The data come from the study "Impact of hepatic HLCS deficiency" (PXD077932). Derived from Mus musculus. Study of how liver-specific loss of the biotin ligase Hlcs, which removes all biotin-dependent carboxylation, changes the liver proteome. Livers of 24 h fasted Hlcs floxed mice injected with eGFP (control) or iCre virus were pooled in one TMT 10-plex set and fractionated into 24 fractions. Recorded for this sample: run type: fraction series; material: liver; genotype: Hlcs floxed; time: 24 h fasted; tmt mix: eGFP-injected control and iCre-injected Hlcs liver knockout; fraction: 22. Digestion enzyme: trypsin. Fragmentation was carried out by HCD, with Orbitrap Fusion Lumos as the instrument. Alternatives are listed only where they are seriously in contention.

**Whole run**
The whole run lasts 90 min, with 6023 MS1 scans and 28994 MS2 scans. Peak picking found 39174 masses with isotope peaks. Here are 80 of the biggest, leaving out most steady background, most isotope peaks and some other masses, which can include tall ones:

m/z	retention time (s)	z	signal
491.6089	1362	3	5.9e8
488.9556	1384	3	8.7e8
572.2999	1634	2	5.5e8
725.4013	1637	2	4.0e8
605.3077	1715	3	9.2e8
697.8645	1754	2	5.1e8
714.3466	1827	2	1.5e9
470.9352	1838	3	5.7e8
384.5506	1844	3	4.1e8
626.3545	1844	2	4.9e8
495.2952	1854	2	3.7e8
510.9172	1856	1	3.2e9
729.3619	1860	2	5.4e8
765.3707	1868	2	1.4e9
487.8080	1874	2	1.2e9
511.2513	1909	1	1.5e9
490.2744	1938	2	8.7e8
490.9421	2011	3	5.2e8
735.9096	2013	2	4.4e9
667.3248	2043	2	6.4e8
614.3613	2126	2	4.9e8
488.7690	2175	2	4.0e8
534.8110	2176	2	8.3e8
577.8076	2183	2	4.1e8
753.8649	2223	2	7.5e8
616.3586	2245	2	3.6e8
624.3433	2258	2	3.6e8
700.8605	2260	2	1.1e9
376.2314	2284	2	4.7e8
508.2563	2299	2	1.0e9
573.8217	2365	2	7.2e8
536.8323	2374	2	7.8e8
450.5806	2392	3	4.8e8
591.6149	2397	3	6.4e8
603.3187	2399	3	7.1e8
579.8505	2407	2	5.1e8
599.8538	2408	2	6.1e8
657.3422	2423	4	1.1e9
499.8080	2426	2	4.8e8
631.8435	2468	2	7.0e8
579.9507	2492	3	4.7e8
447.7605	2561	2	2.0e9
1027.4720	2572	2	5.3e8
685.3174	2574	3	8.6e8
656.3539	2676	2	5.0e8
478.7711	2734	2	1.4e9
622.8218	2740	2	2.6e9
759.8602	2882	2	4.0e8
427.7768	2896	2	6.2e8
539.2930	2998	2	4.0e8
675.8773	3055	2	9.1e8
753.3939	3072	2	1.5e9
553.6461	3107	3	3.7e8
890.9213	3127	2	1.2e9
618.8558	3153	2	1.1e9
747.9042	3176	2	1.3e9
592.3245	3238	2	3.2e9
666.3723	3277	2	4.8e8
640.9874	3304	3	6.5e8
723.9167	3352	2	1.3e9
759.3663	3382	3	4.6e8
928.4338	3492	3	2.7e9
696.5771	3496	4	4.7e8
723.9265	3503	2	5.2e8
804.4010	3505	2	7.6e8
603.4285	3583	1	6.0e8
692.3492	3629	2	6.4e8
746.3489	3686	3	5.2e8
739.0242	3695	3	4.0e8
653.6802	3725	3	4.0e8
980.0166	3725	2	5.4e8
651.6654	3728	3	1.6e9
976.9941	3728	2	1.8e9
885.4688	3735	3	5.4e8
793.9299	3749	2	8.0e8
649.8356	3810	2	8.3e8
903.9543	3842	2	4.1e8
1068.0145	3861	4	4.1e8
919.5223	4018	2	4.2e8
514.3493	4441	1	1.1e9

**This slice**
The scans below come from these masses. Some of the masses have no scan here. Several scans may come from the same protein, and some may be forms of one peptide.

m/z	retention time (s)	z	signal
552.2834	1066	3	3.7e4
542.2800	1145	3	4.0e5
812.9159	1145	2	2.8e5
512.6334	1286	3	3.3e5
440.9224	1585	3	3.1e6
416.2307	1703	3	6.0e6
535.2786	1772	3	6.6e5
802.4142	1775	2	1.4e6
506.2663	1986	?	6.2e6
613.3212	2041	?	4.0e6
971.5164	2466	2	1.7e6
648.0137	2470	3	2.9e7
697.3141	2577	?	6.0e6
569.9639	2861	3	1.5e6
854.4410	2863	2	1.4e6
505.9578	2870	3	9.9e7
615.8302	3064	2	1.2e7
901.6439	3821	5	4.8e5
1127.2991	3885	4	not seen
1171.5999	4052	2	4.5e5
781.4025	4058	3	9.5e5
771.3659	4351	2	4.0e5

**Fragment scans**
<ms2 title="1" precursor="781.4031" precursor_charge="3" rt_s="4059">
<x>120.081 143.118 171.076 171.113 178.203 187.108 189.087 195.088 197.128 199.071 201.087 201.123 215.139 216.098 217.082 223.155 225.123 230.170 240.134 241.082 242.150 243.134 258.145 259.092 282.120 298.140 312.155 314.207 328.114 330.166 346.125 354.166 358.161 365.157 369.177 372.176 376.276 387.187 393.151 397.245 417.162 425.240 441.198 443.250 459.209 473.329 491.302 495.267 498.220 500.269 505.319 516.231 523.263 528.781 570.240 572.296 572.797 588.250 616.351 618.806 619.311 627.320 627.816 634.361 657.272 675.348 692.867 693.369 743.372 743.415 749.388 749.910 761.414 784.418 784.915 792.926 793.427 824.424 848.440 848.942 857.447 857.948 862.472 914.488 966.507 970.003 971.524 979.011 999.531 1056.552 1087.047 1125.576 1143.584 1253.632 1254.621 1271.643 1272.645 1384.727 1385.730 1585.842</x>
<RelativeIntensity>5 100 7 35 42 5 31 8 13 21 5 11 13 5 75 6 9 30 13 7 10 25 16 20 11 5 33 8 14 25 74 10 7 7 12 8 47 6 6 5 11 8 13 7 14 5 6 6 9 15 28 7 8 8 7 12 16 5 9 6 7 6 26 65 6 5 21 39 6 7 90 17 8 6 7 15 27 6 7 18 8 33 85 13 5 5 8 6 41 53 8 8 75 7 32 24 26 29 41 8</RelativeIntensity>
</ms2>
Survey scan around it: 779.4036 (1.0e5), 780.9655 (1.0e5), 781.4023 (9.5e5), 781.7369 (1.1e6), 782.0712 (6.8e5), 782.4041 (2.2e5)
Likeliest peptide: AVSEEIESILQSGHLDEEK[+229.1629]
Reliability: 99%
From: Secernin-3 (Scrn3, Q3TMH2)
Assigned peaks:
143.118 a2
171.113 b2
187.108 int VS
189.087 int SE-CO
195.088 int GH
199.071 int SE-H2O
201.123 int SI
215.139 int EI-CO
216.098 int QS
217.082 int SE
225.123 int EI-H2O
230.170 tag ion
240.134 b3-H2O
241.082 int EE-H2O
242.150 int LQ
243.134 int EI
258.145 b3
259.092 int EE
282.120 int SGH
312.155 int IES-H2O
314.207 int SIL
328.114 int SEE-H2O
330.166 int IES
346.125 int SEE
354.166 int EEI-H2O
358.161 int LDE
369.177 b4-H2O
372.176 int EEI
376.276 y1
387.187 b4
443.250 int IESI
459.209 int SEEI
498.220 b5-H2O
500.269 y6(2+)
505.319 y2
516.231 b5
528.781 y7(2+)
572.296 y8(2+)
572.797 y8(2+)+i
616.351 y3-H2O
627.320 y9-H2O(2+)
627.816 y9-NH3(2+)
634.361 y3
692.867 y10(2+)
749.388 y4
784.418 y12-NH3(2+)
784.915 y12-NH3(2+)+i
792.926 y12(2+)
793.427 y12(2+)+i
848.440 y13-H2O(2+)
857.447 y13(2+)
862.472 y5
970.003 y15-NH3(2+)
999.531 y6
1056.552 y7
1125.576 y8-H2O
1143.584 y8
1253.632 y9-H2O
1254.621 y9-NH3
1271.643 y9
1272.645 y9+i
1384.727 y10
1385.730 y10+i

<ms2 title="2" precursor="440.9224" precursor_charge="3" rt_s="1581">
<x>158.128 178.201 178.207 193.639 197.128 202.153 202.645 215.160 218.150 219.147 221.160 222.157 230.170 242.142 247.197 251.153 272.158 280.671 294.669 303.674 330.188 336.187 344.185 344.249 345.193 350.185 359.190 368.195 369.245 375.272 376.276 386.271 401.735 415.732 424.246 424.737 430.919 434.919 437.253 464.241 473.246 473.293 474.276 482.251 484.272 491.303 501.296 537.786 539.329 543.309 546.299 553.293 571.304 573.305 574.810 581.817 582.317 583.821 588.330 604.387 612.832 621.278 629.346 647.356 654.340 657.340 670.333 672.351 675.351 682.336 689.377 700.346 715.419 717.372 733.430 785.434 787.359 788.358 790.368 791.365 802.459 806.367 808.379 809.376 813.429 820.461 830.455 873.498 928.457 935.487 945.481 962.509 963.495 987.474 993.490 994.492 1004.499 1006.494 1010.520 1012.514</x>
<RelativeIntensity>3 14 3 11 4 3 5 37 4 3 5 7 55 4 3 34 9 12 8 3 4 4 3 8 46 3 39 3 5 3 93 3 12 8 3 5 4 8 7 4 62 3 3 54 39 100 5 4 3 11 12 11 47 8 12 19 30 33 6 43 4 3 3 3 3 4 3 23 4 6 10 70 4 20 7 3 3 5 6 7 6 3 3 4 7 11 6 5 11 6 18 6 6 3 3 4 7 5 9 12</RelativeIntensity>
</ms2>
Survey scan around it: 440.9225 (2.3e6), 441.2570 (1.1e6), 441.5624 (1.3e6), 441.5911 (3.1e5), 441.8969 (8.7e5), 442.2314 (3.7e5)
Likeliest peptide: [+229.1629]-RDSELDK[+229.1629]
Reliability: 99%
From: Protein phosphatase 1B (Ppm1b, P36993)
Assigned peaks:
193.639 b1(2+)
230.170 tag ion
251.153 b2(2+)
294.669 b3(2+)
350.185 b4-H2O(2+)
359.190 b4(2+)
376.276 y1
386.271 b1
415.732 b5(2+)
434.919 prec-H2O(3+)
464.241 b6-H2O(2+)
473.246 b6(2+)
473.293 y2-H2O
474.276 y2-NH3
484.272 b2-NH3
491.303 y2
501.296 b2
571.304 b3-NH3
588.330 b3
604.387 y3
689.377 a4
700.346 b4-NH3
715.419 y4-H2O
717.372 b4
733.430 y4
802.459 a5
813.429 b5-NH3
820.461 y5
830.455 b5
928.457 b6-NH3
935.487 y6
945.481 b6

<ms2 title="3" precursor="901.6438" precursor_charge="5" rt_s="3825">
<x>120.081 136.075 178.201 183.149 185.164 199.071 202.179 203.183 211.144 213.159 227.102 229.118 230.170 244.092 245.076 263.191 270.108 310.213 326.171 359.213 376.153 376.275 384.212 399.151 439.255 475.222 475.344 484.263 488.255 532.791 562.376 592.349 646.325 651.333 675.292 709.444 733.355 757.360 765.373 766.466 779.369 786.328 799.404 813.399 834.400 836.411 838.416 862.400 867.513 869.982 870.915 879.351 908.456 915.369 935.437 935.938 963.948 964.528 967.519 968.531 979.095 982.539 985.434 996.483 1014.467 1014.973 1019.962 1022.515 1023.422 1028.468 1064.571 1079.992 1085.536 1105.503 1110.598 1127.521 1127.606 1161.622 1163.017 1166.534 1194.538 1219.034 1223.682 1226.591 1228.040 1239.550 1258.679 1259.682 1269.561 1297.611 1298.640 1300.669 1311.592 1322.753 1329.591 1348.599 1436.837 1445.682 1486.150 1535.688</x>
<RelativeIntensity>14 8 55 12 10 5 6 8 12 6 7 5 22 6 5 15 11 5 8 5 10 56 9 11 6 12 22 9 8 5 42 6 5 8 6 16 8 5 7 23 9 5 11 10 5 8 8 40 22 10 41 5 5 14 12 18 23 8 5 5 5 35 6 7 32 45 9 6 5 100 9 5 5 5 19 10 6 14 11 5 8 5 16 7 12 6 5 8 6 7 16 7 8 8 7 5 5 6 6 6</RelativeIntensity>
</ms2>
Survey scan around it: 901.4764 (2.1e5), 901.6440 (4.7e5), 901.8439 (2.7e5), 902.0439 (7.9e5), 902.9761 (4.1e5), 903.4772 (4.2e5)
Likeliest peptide: [+229.1629]-EEGTSEPPRENGLDEGEPGDETTGQEVIVIQDTGFSVK[+229.1629]
Reliability: 99%
From: Clustered mitochondria protein homolog (Cluh, Q5SW19)
Assigned peaks:
120.081 immonium F
185.164 int VI-CO
213.159 int VI
227.102 int EP
229.118 int LD
230.170 tag ion
244.092 int EN
245.076 int DE
270.108 int PGD
359.213 b1
376.275 y1
399.151 int EPGD
475.344 y2
488.255 b2
562.376 y3
646.325 b4
709.444 y4
733.355 b5
766.466 y5
813.399 b13(2+)
834.400 a6
862.400 b6
867.513 y6
870.915 b14(2+)
935.437 b15(2+)
935.938 b15(2+)+i
963.948 b16(2+)
964.528 y7-H2O
982.539 y7
1019.962 b17-NH3(2+)
1028.468 b17(2+)
1105.503 b19(2+)
1110.598 y8
1163.017 b20(2+)
1219.034 b21-NH3(2+)
1223.682 y9
1269.561 b22-NH3(2+)
1322.753 y10

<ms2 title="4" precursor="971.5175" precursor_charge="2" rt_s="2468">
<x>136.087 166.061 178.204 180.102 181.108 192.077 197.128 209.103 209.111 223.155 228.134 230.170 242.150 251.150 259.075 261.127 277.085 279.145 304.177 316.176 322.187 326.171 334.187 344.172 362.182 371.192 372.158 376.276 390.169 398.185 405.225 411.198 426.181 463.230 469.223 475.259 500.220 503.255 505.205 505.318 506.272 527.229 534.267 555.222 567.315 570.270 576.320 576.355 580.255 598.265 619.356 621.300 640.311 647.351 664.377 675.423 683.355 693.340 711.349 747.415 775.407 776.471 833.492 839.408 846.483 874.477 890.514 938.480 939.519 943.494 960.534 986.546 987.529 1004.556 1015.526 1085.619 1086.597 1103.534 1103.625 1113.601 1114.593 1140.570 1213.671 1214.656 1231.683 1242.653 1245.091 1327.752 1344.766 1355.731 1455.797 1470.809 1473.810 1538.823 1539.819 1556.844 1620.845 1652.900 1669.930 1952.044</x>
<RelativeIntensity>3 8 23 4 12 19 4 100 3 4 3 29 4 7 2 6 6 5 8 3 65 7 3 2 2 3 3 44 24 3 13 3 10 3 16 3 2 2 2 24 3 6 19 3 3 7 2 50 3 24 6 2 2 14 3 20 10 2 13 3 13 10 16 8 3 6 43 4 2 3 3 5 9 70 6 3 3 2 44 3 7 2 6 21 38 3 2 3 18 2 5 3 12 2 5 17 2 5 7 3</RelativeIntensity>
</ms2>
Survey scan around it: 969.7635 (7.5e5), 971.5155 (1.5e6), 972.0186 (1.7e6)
Likeliest peptide: AHLM[+15.9949]EIQVNGGTVAEK[+229.1629]
Reliability: 99%
From: Large ribosomal subunit protein uL3 (Rpl3, P27659)
Assigned peaks:
181.108 a2
209.103 b2
223.155 int HL-CO
228.134 int QV
230.170 tag ion
242.150 int IQ
251.150 int HL
259.075 int M[+15.9949]E-H2O
261.127 int LM[+15.9949]
277.085 int M[+15.9949]E
304.177 b3-H2O
322.187 b3
371.192 int EIQ
372.158 int LM[+15.9949]E-H2O
376.276 y1
390.169 int LM[+15.9949]E
398.185 int HLM[+15.9949]
405.225 b4-CH4SO
469.223 b4
503.255 int LM[+15.9949]EI
505.318 y2
527.229 int HLM[+15.9949]E
534.267 b5-CH4SO
570.270 a5
576.355 y3
580.255 b5-H2O
598.265 b5
647.351 b6-CH4SO
664.377 y11-NH3(2+)
675.423 y4
683.355 a6
693.340 b6-H2O
711.349 b6
775.407 b7-CH4SO
776.471 y5
833.492 y6
839.408 b7
874.477 b8-CH4SO
890.514 y7
938.480 b8
939.519 prec-CH4SO(2+)
986.546 y8-H2O
987.529 y8-NH3
1004.556 y8
1085.619 y9-H2O
1086.597 y9-NH3
1103.625 y9
1213.671 y10-H2O
1214.656 y10-NH3
1231.683 y10
1327.752 y11-NH3
1344.766 y11
1455.797 y12-H2O
1473.810 y12
1556.844 y13-CH4SO
1620.845 y13
1669.930 y14-CH4SO

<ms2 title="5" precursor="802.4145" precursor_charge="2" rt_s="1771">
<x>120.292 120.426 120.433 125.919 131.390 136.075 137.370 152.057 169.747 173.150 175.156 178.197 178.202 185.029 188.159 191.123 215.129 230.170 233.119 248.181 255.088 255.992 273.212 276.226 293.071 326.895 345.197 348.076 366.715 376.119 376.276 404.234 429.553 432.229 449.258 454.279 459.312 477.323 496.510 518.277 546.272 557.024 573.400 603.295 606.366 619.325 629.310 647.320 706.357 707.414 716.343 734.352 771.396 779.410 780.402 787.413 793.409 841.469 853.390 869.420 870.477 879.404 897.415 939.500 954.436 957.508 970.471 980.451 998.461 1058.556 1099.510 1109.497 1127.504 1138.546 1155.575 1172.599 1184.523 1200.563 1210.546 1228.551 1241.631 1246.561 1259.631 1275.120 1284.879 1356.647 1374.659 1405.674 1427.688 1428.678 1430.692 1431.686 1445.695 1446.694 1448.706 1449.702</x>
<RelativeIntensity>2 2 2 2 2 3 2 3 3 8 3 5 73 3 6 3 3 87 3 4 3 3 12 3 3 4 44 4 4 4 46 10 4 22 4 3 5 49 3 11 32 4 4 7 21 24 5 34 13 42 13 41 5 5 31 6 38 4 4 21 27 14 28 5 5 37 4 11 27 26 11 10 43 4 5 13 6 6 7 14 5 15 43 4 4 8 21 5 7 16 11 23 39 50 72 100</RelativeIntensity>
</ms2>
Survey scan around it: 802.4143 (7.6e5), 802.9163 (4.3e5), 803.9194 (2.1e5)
Likeliest peptide: [+229.1629]-DSNTSYTETK[+229.1629]
Reliability: 99%
From: Apoptotic chromatin condensation inducer in the nucleus (Acin1, Q9JIX8)
Assigned peaks:
136.075 immonium Y
230.170 tag ion
345.197 b1
376.276 y1
404.234 a2
432.229 b2
459.312 y2-H2O
477.323 y2
518.277 a3
546.272 b3
606.366 y3
619.325 a4
629.310 b4-H2O
647.320 b4
706.357 a5
707.414 y4
716.343 b5-H2O
734.352 b5
793.409 prec-H2O(2+)
869.420 a6
870.477 y5
879.404 b6-H2O
897.415 b6
939.500 y6-H2O
957.508 y6
970.471 a7
980.451 b7-H2O
998.461 b7
1058.556 y7
1099.510 a8
1109.497 b8-H2O
1127.504 b8
1155.575 y8-NH3
1172.599 y8
1200.563 a9
1210.546 b9-H2O
1228.551 b9
1241.631 y9-H2O
1259.631 y9

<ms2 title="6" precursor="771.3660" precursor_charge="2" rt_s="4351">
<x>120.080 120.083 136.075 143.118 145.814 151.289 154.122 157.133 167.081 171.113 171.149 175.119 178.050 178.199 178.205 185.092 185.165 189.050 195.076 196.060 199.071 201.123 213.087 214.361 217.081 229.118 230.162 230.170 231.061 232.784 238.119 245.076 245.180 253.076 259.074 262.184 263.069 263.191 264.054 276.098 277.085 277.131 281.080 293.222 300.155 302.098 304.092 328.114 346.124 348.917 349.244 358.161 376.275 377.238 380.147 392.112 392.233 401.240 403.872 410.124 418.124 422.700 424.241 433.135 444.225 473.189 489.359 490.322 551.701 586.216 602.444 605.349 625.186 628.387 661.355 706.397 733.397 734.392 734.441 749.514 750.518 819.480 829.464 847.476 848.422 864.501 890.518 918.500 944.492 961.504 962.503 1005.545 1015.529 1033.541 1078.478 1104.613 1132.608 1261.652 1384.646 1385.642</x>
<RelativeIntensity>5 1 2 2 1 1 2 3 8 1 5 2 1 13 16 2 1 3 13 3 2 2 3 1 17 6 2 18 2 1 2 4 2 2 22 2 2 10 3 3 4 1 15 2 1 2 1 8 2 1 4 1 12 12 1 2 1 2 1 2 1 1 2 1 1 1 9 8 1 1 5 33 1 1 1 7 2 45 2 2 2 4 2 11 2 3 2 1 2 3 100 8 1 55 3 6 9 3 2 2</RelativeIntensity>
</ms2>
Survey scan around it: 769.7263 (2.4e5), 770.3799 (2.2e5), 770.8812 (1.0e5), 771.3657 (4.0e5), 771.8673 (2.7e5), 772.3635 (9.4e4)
Likeliest peptide: [+229.1629]-FLDELDAVEM[+15.9949]D
Reliability: 99%
From: DNA-directed RNA polymerases I and III subunit RPAC1 (Polr1c, P52432)
Assigned peaks:
120.080 immonium F
143.118 int AV-CO
171.113 int AV
201.123 int LD-CO
217.081 y2-CH4SO
229.118 int LD
230.170 tag ion
245.076 int DE
259.074 int EM[+15.9949]-H2O
263.069 y2-H2O
277.085 int EM[+15.9949]
281.080 y2
300.155 int LDA
346.124 y3-CH4SO
349.244 a1
358.161 int LDE
377.238 b1
392.112 y3-H2O
410.124 y3
473.189 int DELD
490.322 b2
605.349 b3
706.397 a4
734.392 b4
819.480 a5
829.464 b5-H2O
847.476 b5
944.492 b6-H2O
962.503 b6
1005.545 a7
1015.529 b7-H2O
1033.541 b7
1104.613 a8
1132.608 b8
1261.652 b9

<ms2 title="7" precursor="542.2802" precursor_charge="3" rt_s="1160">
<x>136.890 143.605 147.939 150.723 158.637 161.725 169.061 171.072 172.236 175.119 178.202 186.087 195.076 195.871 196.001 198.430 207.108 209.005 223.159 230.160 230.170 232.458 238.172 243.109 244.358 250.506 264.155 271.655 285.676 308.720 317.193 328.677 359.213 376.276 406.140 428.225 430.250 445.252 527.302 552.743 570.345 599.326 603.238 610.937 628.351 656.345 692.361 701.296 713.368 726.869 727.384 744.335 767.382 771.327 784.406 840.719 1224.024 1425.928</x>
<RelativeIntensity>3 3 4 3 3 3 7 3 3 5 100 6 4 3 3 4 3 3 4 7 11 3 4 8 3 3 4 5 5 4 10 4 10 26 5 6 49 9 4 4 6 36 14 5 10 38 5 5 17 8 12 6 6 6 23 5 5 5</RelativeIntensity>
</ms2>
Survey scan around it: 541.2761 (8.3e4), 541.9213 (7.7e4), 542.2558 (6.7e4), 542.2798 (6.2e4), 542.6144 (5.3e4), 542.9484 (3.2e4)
Likeliest peptide: [+229.1629]-EAPEGQGQGPQAAR
Reliability: 99%
From: Protein phosphatase 1 regulatory subunit 12C (Ppp1r12c, Q3UMT1)
Assigned peaks:
175.119 y1
186.087 int GQ
230.170 tag ion
243.109 int GQG
271.655 y5(2+)
317.193 y3
359.213 b1
428.225 y4-NH3
430.250 b2
445.252 y4
527.302 b3
599.326 y6
628.351 a4
656.345 b4
713.368 b5
727.384 y7
767.382 y8-NH3
784.406 y8

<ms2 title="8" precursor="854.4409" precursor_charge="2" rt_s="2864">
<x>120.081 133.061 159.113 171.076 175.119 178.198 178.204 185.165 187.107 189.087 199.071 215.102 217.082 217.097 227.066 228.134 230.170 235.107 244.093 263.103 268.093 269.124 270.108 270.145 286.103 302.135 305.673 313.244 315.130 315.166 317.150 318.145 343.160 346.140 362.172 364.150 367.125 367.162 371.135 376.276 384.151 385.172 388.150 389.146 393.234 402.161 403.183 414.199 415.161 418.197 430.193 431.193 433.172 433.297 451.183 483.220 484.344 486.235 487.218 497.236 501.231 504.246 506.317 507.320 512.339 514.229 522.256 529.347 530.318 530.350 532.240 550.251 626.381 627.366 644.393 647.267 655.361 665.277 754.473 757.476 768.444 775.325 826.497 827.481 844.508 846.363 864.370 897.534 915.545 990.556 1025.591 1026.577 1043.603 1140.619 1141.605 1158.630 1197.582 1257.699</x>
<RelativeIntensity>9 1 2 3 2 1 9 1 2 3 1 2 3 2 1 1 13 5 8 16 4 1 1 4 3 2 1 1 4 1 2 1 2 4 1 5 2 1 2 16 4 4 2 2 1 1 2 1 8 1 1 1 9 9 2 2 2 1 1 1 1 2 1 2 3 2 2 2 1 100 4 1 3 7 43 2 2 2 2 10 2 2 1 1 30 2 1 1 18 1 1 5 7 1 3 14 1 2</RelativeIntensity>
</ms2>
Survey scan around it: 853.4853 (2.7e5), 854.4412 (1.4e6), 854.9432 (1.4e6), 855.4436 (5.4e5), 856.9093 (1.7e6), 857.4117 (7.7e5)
Likeliest peptide: FDTSVDQASINPGK[+229.1629]
Reliability: 99%
From: Hexokinase-3 (Hk3, Q3TRM8)
Assigned peaks:
120.081 immonium F
159.113 int SV-CO
171.076 int TS-H2O
187.107 int SV
189.087 int TS
199.071 int DT-H2O
215.102 int VD
217.082 int DT
228.134 int IN
230.170 tag ion
235.107 a2
244.093 int DQ
263.103 b2
269.124 int NPG
302.135 int SVD
315.130 int DQA
315.166 int SIN
343.160 int VDQ
346.140 b3-H2O
364.150 b3
376.276 y1
402.161 int DQAS
403.183 int DTSV
414.199 int VDQA
430.193 int SVDQ
433.172 b4-H2O
433.297 y2
451.183 b4
512.339 y3-H2O
522.256 a5
530.350 y3
532.240 b5-H2O
550.251 b5
626.381 y4-H2O
627.366 y4-NH3
644.393 y4
647.267 b6-H2O
665.277 b6
757.476 y5
775.325 b7-H2O
826.497 y6-H2O
827.481 y6-NH3
844.508 y6
846.363 b8-H2O
864.370 b8
897.534 y7-H2O
915.545 y7
1025.591 y8-H2O
1026.577 y8-NH3
1043.603 y8
1140.619 y9-H2O
1141.605 y9-NH3
1158.630 y9
1257.699 y10

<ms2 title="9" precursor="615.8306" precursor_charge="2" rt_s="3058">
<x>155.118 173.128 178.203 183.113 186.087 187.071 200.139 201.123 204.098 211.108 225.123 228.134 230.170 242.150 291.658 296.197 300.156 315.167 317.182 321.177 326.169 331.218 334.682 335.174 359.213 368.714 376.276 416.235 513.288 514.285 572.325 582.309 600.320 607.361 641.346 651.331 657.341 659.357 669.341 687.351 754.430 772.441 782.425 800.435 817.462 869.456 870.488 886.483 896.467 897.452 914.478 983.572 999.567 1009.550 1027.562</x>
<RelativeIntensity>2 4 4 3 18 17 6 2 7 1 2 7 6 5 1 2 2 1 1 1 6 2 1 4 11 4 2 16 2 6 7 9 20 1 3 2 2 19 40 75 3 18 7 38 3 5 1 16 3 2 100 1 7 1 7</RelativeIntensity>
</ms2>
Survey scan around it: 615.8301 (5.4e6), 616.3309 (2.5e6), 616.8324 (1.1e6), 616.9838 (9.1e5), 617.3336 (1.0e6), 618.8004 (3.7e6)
Likeliest peptide: [+229.1629]-EGPSSLNLQG
Reliability: 99%
From: Clustered mitochondria protein homolog (Cluh, Q5SW19)
Assigned peaks:
173.128 int SL-CO
183.113 int SL-H2O
186.087 y2-H2O
187.071 y2-NH3
200.139 int LN-CO
201.123 int SL
204.098 y2
228.134 int LN
230.170 tag ion
242.150 int LQ
300.156 y3-NH3
315.167 int SLN
317.182 y3
331.218 a1
359.213 b1
416.235 b2
513.288 b3
572.325 a4
582.309 b4-H2O
600.320 b4
659.357 a5
669.341 b5-H2O
687.351 b5
772.441 a6
782.425 b6-H2O
800.435 b6
886.483 a7
896.467 b7-H2O
897.452 b7-NH3
914.478 b7
999.567 a8
1009.550 b8-H2O
1027.562 b8

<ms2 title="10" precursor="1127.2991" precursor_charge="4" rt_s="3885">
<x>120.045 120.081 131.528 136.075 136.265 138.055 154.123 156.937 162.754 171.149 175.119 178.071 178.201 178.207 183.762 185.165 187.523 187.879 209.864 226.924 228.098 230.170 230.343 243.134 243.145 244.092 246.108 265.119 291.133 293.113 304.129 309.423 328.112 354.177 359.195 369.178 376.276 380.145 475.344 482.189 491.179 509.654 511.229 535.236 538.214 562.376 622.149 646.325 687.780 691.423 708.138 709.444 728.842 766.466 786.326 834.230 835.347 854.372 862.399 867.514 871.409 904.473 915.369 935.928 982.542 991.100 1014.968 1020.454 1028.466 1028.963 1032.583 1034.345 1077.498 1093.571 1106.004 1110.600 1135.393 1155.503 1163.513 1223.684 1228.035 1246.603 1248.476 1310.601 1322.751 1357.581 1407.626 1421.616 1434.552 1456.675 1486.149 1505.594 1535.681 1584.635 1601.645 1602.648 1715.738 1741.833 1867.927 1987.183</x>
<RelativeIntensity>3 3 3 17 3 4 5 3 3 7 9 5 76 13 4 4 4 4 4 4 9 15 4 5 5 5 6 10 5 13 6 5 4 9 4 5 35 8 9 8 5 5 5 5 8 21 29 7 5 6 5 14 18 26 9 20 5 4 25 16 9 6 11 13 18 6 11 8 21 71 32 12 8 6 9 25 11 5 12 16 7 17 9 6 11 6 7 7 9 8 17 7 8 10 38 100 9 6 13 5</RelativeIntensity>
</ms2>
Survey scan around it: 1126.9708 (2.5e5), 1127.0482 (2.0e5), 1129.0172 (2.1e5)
Likeliest peptide: [+229.1629]-EEGTSEPPREN[+0.9840]GLDEGEPGDETTGQEVIVIQDTGFSVK[+229.1629] as its M+1 isotope
Reliability: 90%
From: Clustered mitochondria protein homolog (Cluh, Q5SW19)
Assigned peaks:
120.081 immonium F
228.098 int GTS-H2O
230.170 tag ion
246.108 int GTS
376.276 y1
475.344 y2
562.376 y3
646.325 b4
709.444 y4
728.842 b11(2+)
766.466 y5
862.399 b6
867.514 y6
871.409 b14(2+)
935.928 b15(2+)
982.542 y7
1020.454 b17-NH3(2+)
1028.963 b17(2+)
1093.571 y8-NH3
1106.004 b19(2+)
1110.600 y8
1163.513 b20(2+)
1223.684 y9
1228.035 b21(2+)
1322.751 y10
1357.581 b24(2+)
1421.616 b25(2+)
1456.675 b11
1486.149 b26(2+)
1535.681 b27(2+)

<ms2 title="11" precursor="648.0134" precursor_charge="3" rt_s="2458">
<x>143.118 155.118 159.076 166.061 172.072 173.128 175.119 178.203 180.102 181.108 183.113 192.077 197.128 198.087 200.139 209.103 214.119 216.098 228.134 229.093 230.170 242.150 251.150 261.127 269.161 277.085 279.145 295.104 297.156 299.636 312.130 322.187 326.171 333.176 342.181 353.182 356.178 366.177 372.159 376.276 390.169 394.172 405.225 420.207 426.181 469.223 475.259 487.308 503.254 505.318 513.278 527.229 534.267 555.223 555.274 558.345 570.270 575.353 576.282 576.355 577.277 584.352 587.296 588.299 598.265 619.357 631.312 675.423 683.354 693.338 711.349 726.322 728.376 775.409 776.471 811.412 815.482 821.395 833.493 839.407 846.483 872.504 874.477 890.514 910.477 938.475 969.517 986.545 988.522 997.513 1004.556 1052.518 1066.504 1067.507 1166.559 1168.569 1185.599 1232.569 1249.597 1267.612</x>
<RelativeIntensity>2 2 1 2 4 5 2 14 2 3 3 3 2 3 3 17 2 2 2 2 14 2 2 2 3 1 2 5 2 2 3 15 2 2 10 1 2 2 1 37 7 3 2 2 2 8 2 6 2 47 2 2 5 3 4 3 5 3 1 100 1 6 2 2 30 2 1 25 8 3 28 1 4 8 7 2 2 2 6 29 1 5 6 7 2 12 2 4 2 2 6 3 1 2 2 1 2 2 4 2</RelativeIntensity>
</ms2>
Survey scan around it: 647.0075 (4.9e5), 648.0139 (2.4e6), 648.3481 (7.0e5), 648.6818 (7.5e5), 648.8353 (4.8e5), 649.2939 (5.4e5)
The same neutral mass as scan 4, in a different charge state and at about the same time. The peaks in common include that scan's y1, y2, y3, y4, y5, y6, y7 and y8.
Likeliest peptide: AHLM[+15.9949]EIQVNGGTVAEK[+229.1629]
Reliability: 99%
From: Large ribosomal subunit protein uL3 (Rpl3, P27659)
Assigned peaks:
159.076 int GT
172.072 int NG
181.108 a2
198.087 int GGT-H2O
200.139 int QV-CO
209.103 b2
214.119 int VN
216.098 int GGT
228.134 int QV
229.093 int NGG
230.170 tag ion
242.150 int IQ
251.150 int HL
261.127 int LM[+15.9949]
277.085 int M[+15.9949]E
299.636 b5(2+)
322.187 b3
356.178 b6(2+)
372.159 int LM[+15.9949]E-H2O
376.276 y1
390.169 int LM[+15.9949]E
405.225 b4-CH4SO
420.207 b7(2+)
469.223 b4
487.308 y2-H2O
503.254 int LM[+15.9949]EI
505.318 y2
527.229 int HLM[+15.9949]E
534.267 b5-CH4SO
555.274 b10(2+)
558.345 y3-H2O
570.270 a5
576.355 y3
598.265 b5
675.423 y4
683.354 a6
693.338 b6-H2O
711.349 b6
775.409 b7-CH4SO
776.471 y5
811.412 a7
815.482 y6-H2O
821.395 b7-H2O
833.493 y6
839.407 b7
872.504 y7-H2O
874.477 b8-CH4SO
890.514 y7
910.477 a8
938.475 b8
986.545 y8-H2O
988.522 b9-CH4SO
1004.556 y8
1052.518 b9
1166.559 b11
1249.597 b12-H2O
1267.612 b12

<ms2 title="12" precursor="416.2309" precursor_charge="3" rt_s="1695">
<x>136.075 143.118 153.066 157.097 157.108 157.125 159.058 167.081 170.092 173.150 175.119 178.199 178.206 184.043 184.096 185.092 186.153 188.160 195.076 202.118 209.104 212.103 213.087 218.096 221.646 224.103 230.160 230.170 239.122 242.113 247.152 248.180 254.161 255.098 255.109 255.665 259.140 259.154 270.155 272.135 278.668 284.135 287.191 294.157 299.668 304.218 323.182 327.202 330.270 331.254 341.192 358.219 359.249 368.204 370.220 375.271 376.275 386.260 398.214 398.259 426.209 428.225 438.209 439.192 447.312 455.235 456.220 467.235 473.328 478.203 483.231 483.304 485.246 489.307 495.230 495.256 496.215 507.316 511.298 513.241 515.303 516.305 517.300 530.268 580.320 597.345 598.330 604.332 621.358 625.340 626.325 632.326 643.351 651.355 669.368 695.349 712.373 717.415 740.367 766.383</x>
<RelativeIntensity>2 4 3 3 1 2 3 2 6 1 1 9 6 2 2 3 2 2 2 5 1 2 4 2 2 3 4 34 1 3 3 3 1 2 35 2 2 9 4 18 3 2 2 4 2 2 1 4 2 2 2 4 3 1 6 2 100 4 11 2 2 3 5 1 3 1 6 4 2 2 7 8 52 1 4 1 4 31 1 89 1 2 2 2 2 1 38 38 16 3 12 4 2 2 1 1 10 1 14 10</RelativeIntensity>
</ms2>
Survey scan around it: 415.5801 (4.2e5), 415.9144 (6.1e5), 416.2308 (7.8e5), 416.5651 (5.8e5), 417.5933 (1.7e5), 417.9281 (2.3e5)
Likeliest peptide: DRPSGINMK[+229.1629]
Reliability: 99%
From: Secernin-3 (Scrn3, Q3TMH2)
Assigned peaks:
157.097 int PS-CO
167.081 int PS-H2O
185.092 int PS
224.103 int PSG-H2O
230.170 tag ion
242.113 int PSG
254.161 y2(2+)
255.109 b2-NH3
272.135 b2
341.192 a3
359.249 y1-NH3
376.275 y1
398.214 int RPSG
428.225 a4
438.209 b4-H2O
439.192 b4-NH3
456.220 b4
485.246 a5
489.307 y2-H2O
495.230 b5-H2O
496.215 b5-NH3
507.316 y2
513.241 b5
598.330 a6
604.332 y3-NH3
621.358 y3
626.325 b6
712.373 a7
717.415 y4-NH3
740.367 b7

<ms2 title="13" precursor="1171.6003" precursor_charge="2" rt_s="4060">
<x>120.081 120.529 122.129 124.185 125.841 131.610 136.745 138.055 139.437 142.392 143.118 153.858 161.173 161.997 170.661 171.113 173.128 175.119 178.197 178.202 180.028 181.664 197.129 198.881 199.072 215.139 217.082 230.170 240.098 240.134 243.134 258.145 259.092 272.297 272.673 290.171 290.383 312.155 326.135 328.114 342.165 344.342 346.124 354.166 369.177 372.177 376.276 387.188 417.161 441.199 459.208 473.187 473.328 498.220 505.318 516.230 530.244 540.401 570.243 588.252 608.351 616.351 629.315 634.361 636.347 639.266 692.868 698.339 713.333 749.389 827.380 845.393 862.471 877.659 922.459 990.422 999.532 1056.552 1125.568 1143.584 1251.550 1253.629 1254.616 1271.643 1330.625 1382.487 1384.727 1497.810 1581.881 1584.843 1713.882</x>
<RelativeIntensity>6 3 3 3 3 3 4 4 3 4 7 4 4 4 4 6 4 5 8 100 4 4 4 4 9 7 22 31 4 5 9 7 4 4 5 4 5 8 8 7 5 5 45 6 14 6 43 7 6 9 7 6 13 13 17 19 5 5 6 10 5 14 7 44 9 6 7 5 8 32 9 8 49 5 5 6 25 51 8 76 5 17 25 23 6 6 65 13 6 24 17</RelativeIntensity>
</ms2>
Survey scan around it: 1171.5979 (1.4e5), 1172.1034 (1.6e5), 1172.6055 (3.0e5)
The same neutral mass as scan 1, in a different charge state and at about the same time. Recurring here: scan 1's y4, y5, y6, y7, y8, y9, y10 and y10(2+).
Likeliest peptide: AVSEEIESILQSGHLDEEK[+229.1629]
Reliability: 99%
From: Secernin-3 (Scrn3, Q3TMH2)
Assigned peaks:
143.118 a2
171.113 b2
199.072 int SE-H2O
215.139 int EI-CO
217.082 int SE
230.170 tag ion
240.134 b3-H2O
243.134 int EI
258.145 b3
259.092 int EE
328.114 int SEE-H2O
346.124 int SEE
354.166 int EEI-H2O
369.177 b4-H2O
372.177 int EEI
376.276 y1
387.188 b4
459.208 int SEEI
498.220 b5-H2O
505.318 y2
516.230 b5
616.351 y3-H2O
629.315 b6
634.361 y3
692.868 y10(2+)
749.389 y4
827.380 b8-H2O
845.393 b8
862.471 y5
999.532 y6
1056.552 y7
1125.568 y8-H2O
1143.584 y8
1253.629 y9-H2O
1254.616 y9-NH3
1271.643 y9
1384.727 y10
1497.810 y11
1584.843 y12
1713.882 y13

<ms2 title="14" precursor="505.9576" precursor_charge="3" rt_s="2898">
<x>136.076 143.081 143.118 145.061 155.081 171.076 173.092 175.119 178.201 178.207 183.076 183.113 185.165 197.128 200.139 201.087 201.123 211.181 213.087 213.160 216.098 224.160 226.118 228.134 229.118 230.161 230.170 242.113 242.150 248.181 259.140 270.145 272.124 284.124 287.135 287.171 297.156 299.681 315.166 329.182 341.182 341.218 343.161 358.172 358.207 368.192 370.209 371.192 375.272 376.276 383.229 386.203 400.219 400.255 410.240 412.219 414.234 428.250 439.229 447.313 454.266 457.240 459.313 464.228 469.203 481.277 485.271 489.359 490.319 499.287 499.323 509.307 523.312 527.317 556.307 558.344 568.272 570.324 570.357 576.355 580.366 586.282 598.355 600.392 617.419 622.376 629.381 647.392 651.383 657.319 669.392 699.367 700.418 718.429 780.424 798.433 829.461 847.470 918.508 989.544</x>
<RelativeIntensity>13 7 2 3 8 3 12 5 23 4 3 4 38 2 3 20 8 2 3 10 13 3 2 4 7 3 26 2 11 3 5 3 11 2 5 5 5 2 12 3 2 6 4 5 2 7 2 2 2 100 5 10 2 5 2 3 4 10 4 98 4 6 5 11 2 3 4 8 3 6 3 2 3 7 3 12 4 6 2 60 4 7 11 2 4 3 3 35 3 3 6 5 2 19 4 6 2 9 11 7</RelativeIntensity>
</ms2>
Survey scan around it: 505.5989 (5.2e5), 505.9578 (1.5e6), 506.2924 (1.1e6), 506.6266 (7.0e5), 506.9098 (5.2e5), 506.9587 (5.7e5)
Likeliest peptide: VLSGAVAAEAAEAK[+229.1629]
Reliability: 99%
From: Spliceosome associated factor 3, U4/U6 recycling protein (Sart3, Q9JLI8)
Assigned peaks:
143.081 int AA
145.061 int SG
173.092 int AE-CO
183.076 int AE-H2O
183.113 int LS-H2O
185.165 a2
201.087 int AE
201.123 int LS
213.160 b2
216.098 int SGA
224.160 y2(2+)
228.134 int GAV
230.170 tag ion
242.150 int AVA
272.124 int AAE
315.166 int SGAV
329.182 int LSGA
343.161 int AAEA
371.192 int VAAE
376.276 y1
400.255 a5
410.240 b5-H2O
428.250 b5
447.313 y2
499.323 a6
509.307 b6-H2O
527.317 b6
558.344 y3-H2O
570.357 a7
576.355 y3
598.355 b7
629.381 y4-H2O
647.392 y4
651.383 b8-H2O
669.392 b8
700.418 y5-H2O
718.429 y5
780.424 b9-H2O
798.433 b9
829.461 y6-H2O
847.470 y6
918.508 y7
989.544 y8

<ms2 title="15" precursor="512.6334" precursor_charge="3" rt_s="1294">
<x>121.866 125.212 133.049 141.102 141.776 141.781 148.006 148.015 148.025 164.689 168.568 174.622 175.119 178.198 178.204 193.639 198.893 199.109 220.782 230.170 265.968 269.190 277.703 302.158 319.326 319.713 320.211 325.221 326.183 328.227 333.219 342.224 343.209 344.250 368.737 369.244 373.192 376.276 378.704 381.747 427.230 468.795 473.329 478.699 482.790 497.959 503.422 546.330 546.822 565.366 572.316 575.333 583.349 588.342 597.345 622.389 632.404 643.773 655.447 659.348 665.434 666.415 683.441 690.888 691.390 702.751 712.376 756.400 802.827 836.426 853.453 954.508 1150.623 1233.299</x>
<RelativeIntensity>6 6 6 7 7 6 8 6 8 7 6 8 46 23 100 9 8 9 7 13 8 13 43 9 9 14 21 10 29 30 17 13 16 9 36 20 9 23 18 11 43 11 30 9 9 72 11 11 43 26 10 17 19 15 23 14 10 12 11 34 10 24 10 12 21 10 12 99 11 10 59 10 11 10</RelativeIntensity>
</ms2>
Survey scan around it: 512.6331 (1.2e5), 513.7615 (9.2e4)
Likeliest peptide: [+229.1629]-RPVTPPSQTPAR
Reliability: 99%
From: U5 small nuclear ribonucleoprotein TSSC4 (Tssc4, Q9JHE7)
Assigned peaks:
175.119 y1
193.639 b1(2+)
199.109 int TP
230.170 tag ion
326.183 y3-NH3
333.219 b4-H2O(2+)
342.224 b4(2+)
343.209 y3
378.704 y7(2+)
381.747 b5-H2O(2+)
427.230 y8(2+)
482.790 b7(2+)
546.822 b8(2+)
565.366 b3-NH3
572.316 y5
588.342 b9-H2O(2+)
597.345 b9(2+)
655.447 a4
659.348 y6
665.434 b4-H2O
666.415 b4-NH3
683.441 b4
756.400 y7
836.426 y8-NH3
853.453 y8
954.508 y9
1150.623 y11

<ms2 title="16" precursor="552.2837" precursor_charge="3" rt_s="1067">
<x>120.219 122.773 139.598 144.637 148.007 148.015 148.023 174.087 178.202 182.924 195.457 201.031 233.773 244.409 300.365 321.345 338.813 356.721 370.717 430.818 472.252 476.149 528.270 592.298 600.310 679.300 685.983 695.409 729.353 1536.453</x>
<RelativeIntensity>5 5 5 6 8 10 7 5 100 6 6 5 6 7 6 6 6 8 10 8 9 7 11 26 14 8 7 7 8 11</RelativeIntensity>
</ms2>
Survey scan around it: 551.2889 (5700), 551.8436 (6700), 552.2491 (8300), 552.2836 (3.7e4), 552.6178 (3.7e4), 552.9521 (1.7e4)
Likeliest peptide: [+229.1629]-RGPAEGEEAGPAER
Reliability: 90%
From: Protein phosphatase 1 regulatory subunit 12C (Ppp1r12c, Q3UMT1)
Assigned peaks:
370.717 b5(2+)
472.252 y4
528.270 b8(2+)
592.298 b10(2+)
600.310 y6
729.353 y7

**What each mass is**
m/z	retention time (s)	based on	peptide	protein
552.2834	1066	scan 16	[+229.1629]-RGPAEGEEAGPAER	Ppp1r12c
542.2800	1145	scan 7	[+229.1629]-EAPEGQGQGPQAAR	Ppp1r12c
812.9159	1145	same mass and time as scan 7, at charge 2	[+229.1629]-EAPEGQGQGPQAAR	Ppp1r12c
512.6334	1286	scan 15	[+229.1629]-RPVTPPSQTPAR	Tssc4
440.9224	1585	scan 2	[+229.1629]-RDSELDK[+229.1629]	Ppm1b
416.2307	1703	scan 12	DRPSGINMK[+229.1629]	Scrn3
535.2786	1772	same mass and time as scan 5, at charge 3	[+229.1629]-DSNTSYTETK[+229.1629]	Acin1
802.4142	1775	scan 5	[+229.1629]-DSNTSYTETK[+229.1629]	Acin1
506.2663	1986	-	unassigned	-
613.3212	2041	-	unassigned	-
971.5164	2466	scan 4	AHLM[+15.9949]EIQVNGGTVAEK[+229.1629]	Rpl3
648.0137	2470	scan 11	AHLM[+15.9949]EIQVNGGTVAEK[+229.1629]	Rpl3
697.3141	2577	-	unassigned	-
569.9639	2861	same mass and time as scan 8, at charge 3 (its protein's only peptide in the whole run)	FDTSVDQASINPGK[+229.1629]	Hk3 (rests on one peptide)
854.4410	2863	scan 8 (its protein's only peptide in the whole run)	FDTSVDQASINPGK[+229.1629]	Hk3 (rests on one peptide)
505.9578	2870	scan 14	VLSGAVAAEAAEAK[+229.1629]	Sart3
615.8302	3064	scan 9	[+229.1629]-EGPSSLNLQG	Cluh
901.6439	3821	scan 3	[+229.1629]-EEGTSEPPRENGLDEGEPGDETTGQEVIVIQDTGFSVK[+229.1629]	Cluh
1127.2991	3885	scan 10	[+229.1629]-EEGTSEPPREN[+0.9840]GLDEGEPGDETTGQEVIVIQDTGFSVK[+229.1629] as its M+1 isotope	Cluh
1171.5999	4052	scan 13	AVSEEIESILQSGHLDEEK[+229.1629]	Scrn3
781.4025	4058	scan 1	AVSEEIESILQSGHLDEEK[+229.1629]	Scrn3
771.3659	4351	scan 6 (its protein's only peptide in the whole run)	[+229.1629]-FLDELDAVEM[+15.9949]D	Polr1c (rests on one peptide)

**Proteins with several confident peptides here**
- Scans 1, 12 and 13: 2 peptides of Secernin-3 (Scrn3, Q3TMH2). These scans cover residues 263-271 and 378-396 of its 418 residues.
- Scans 3, 9 and 10: 2 peptides of Clustered mitochondria protein homolog (Cluh, Q5SW19). These scans cover residues 14-51 and 1306-1315 of its 1315 residues.
- Scans 7 and 16: 2 peptides of Protein phosphatase 1 regulatory subunit 12C (Ppp1r12c, Q3UMT1). These scans cover residues 610-623 and 633-646 of its 782 residues.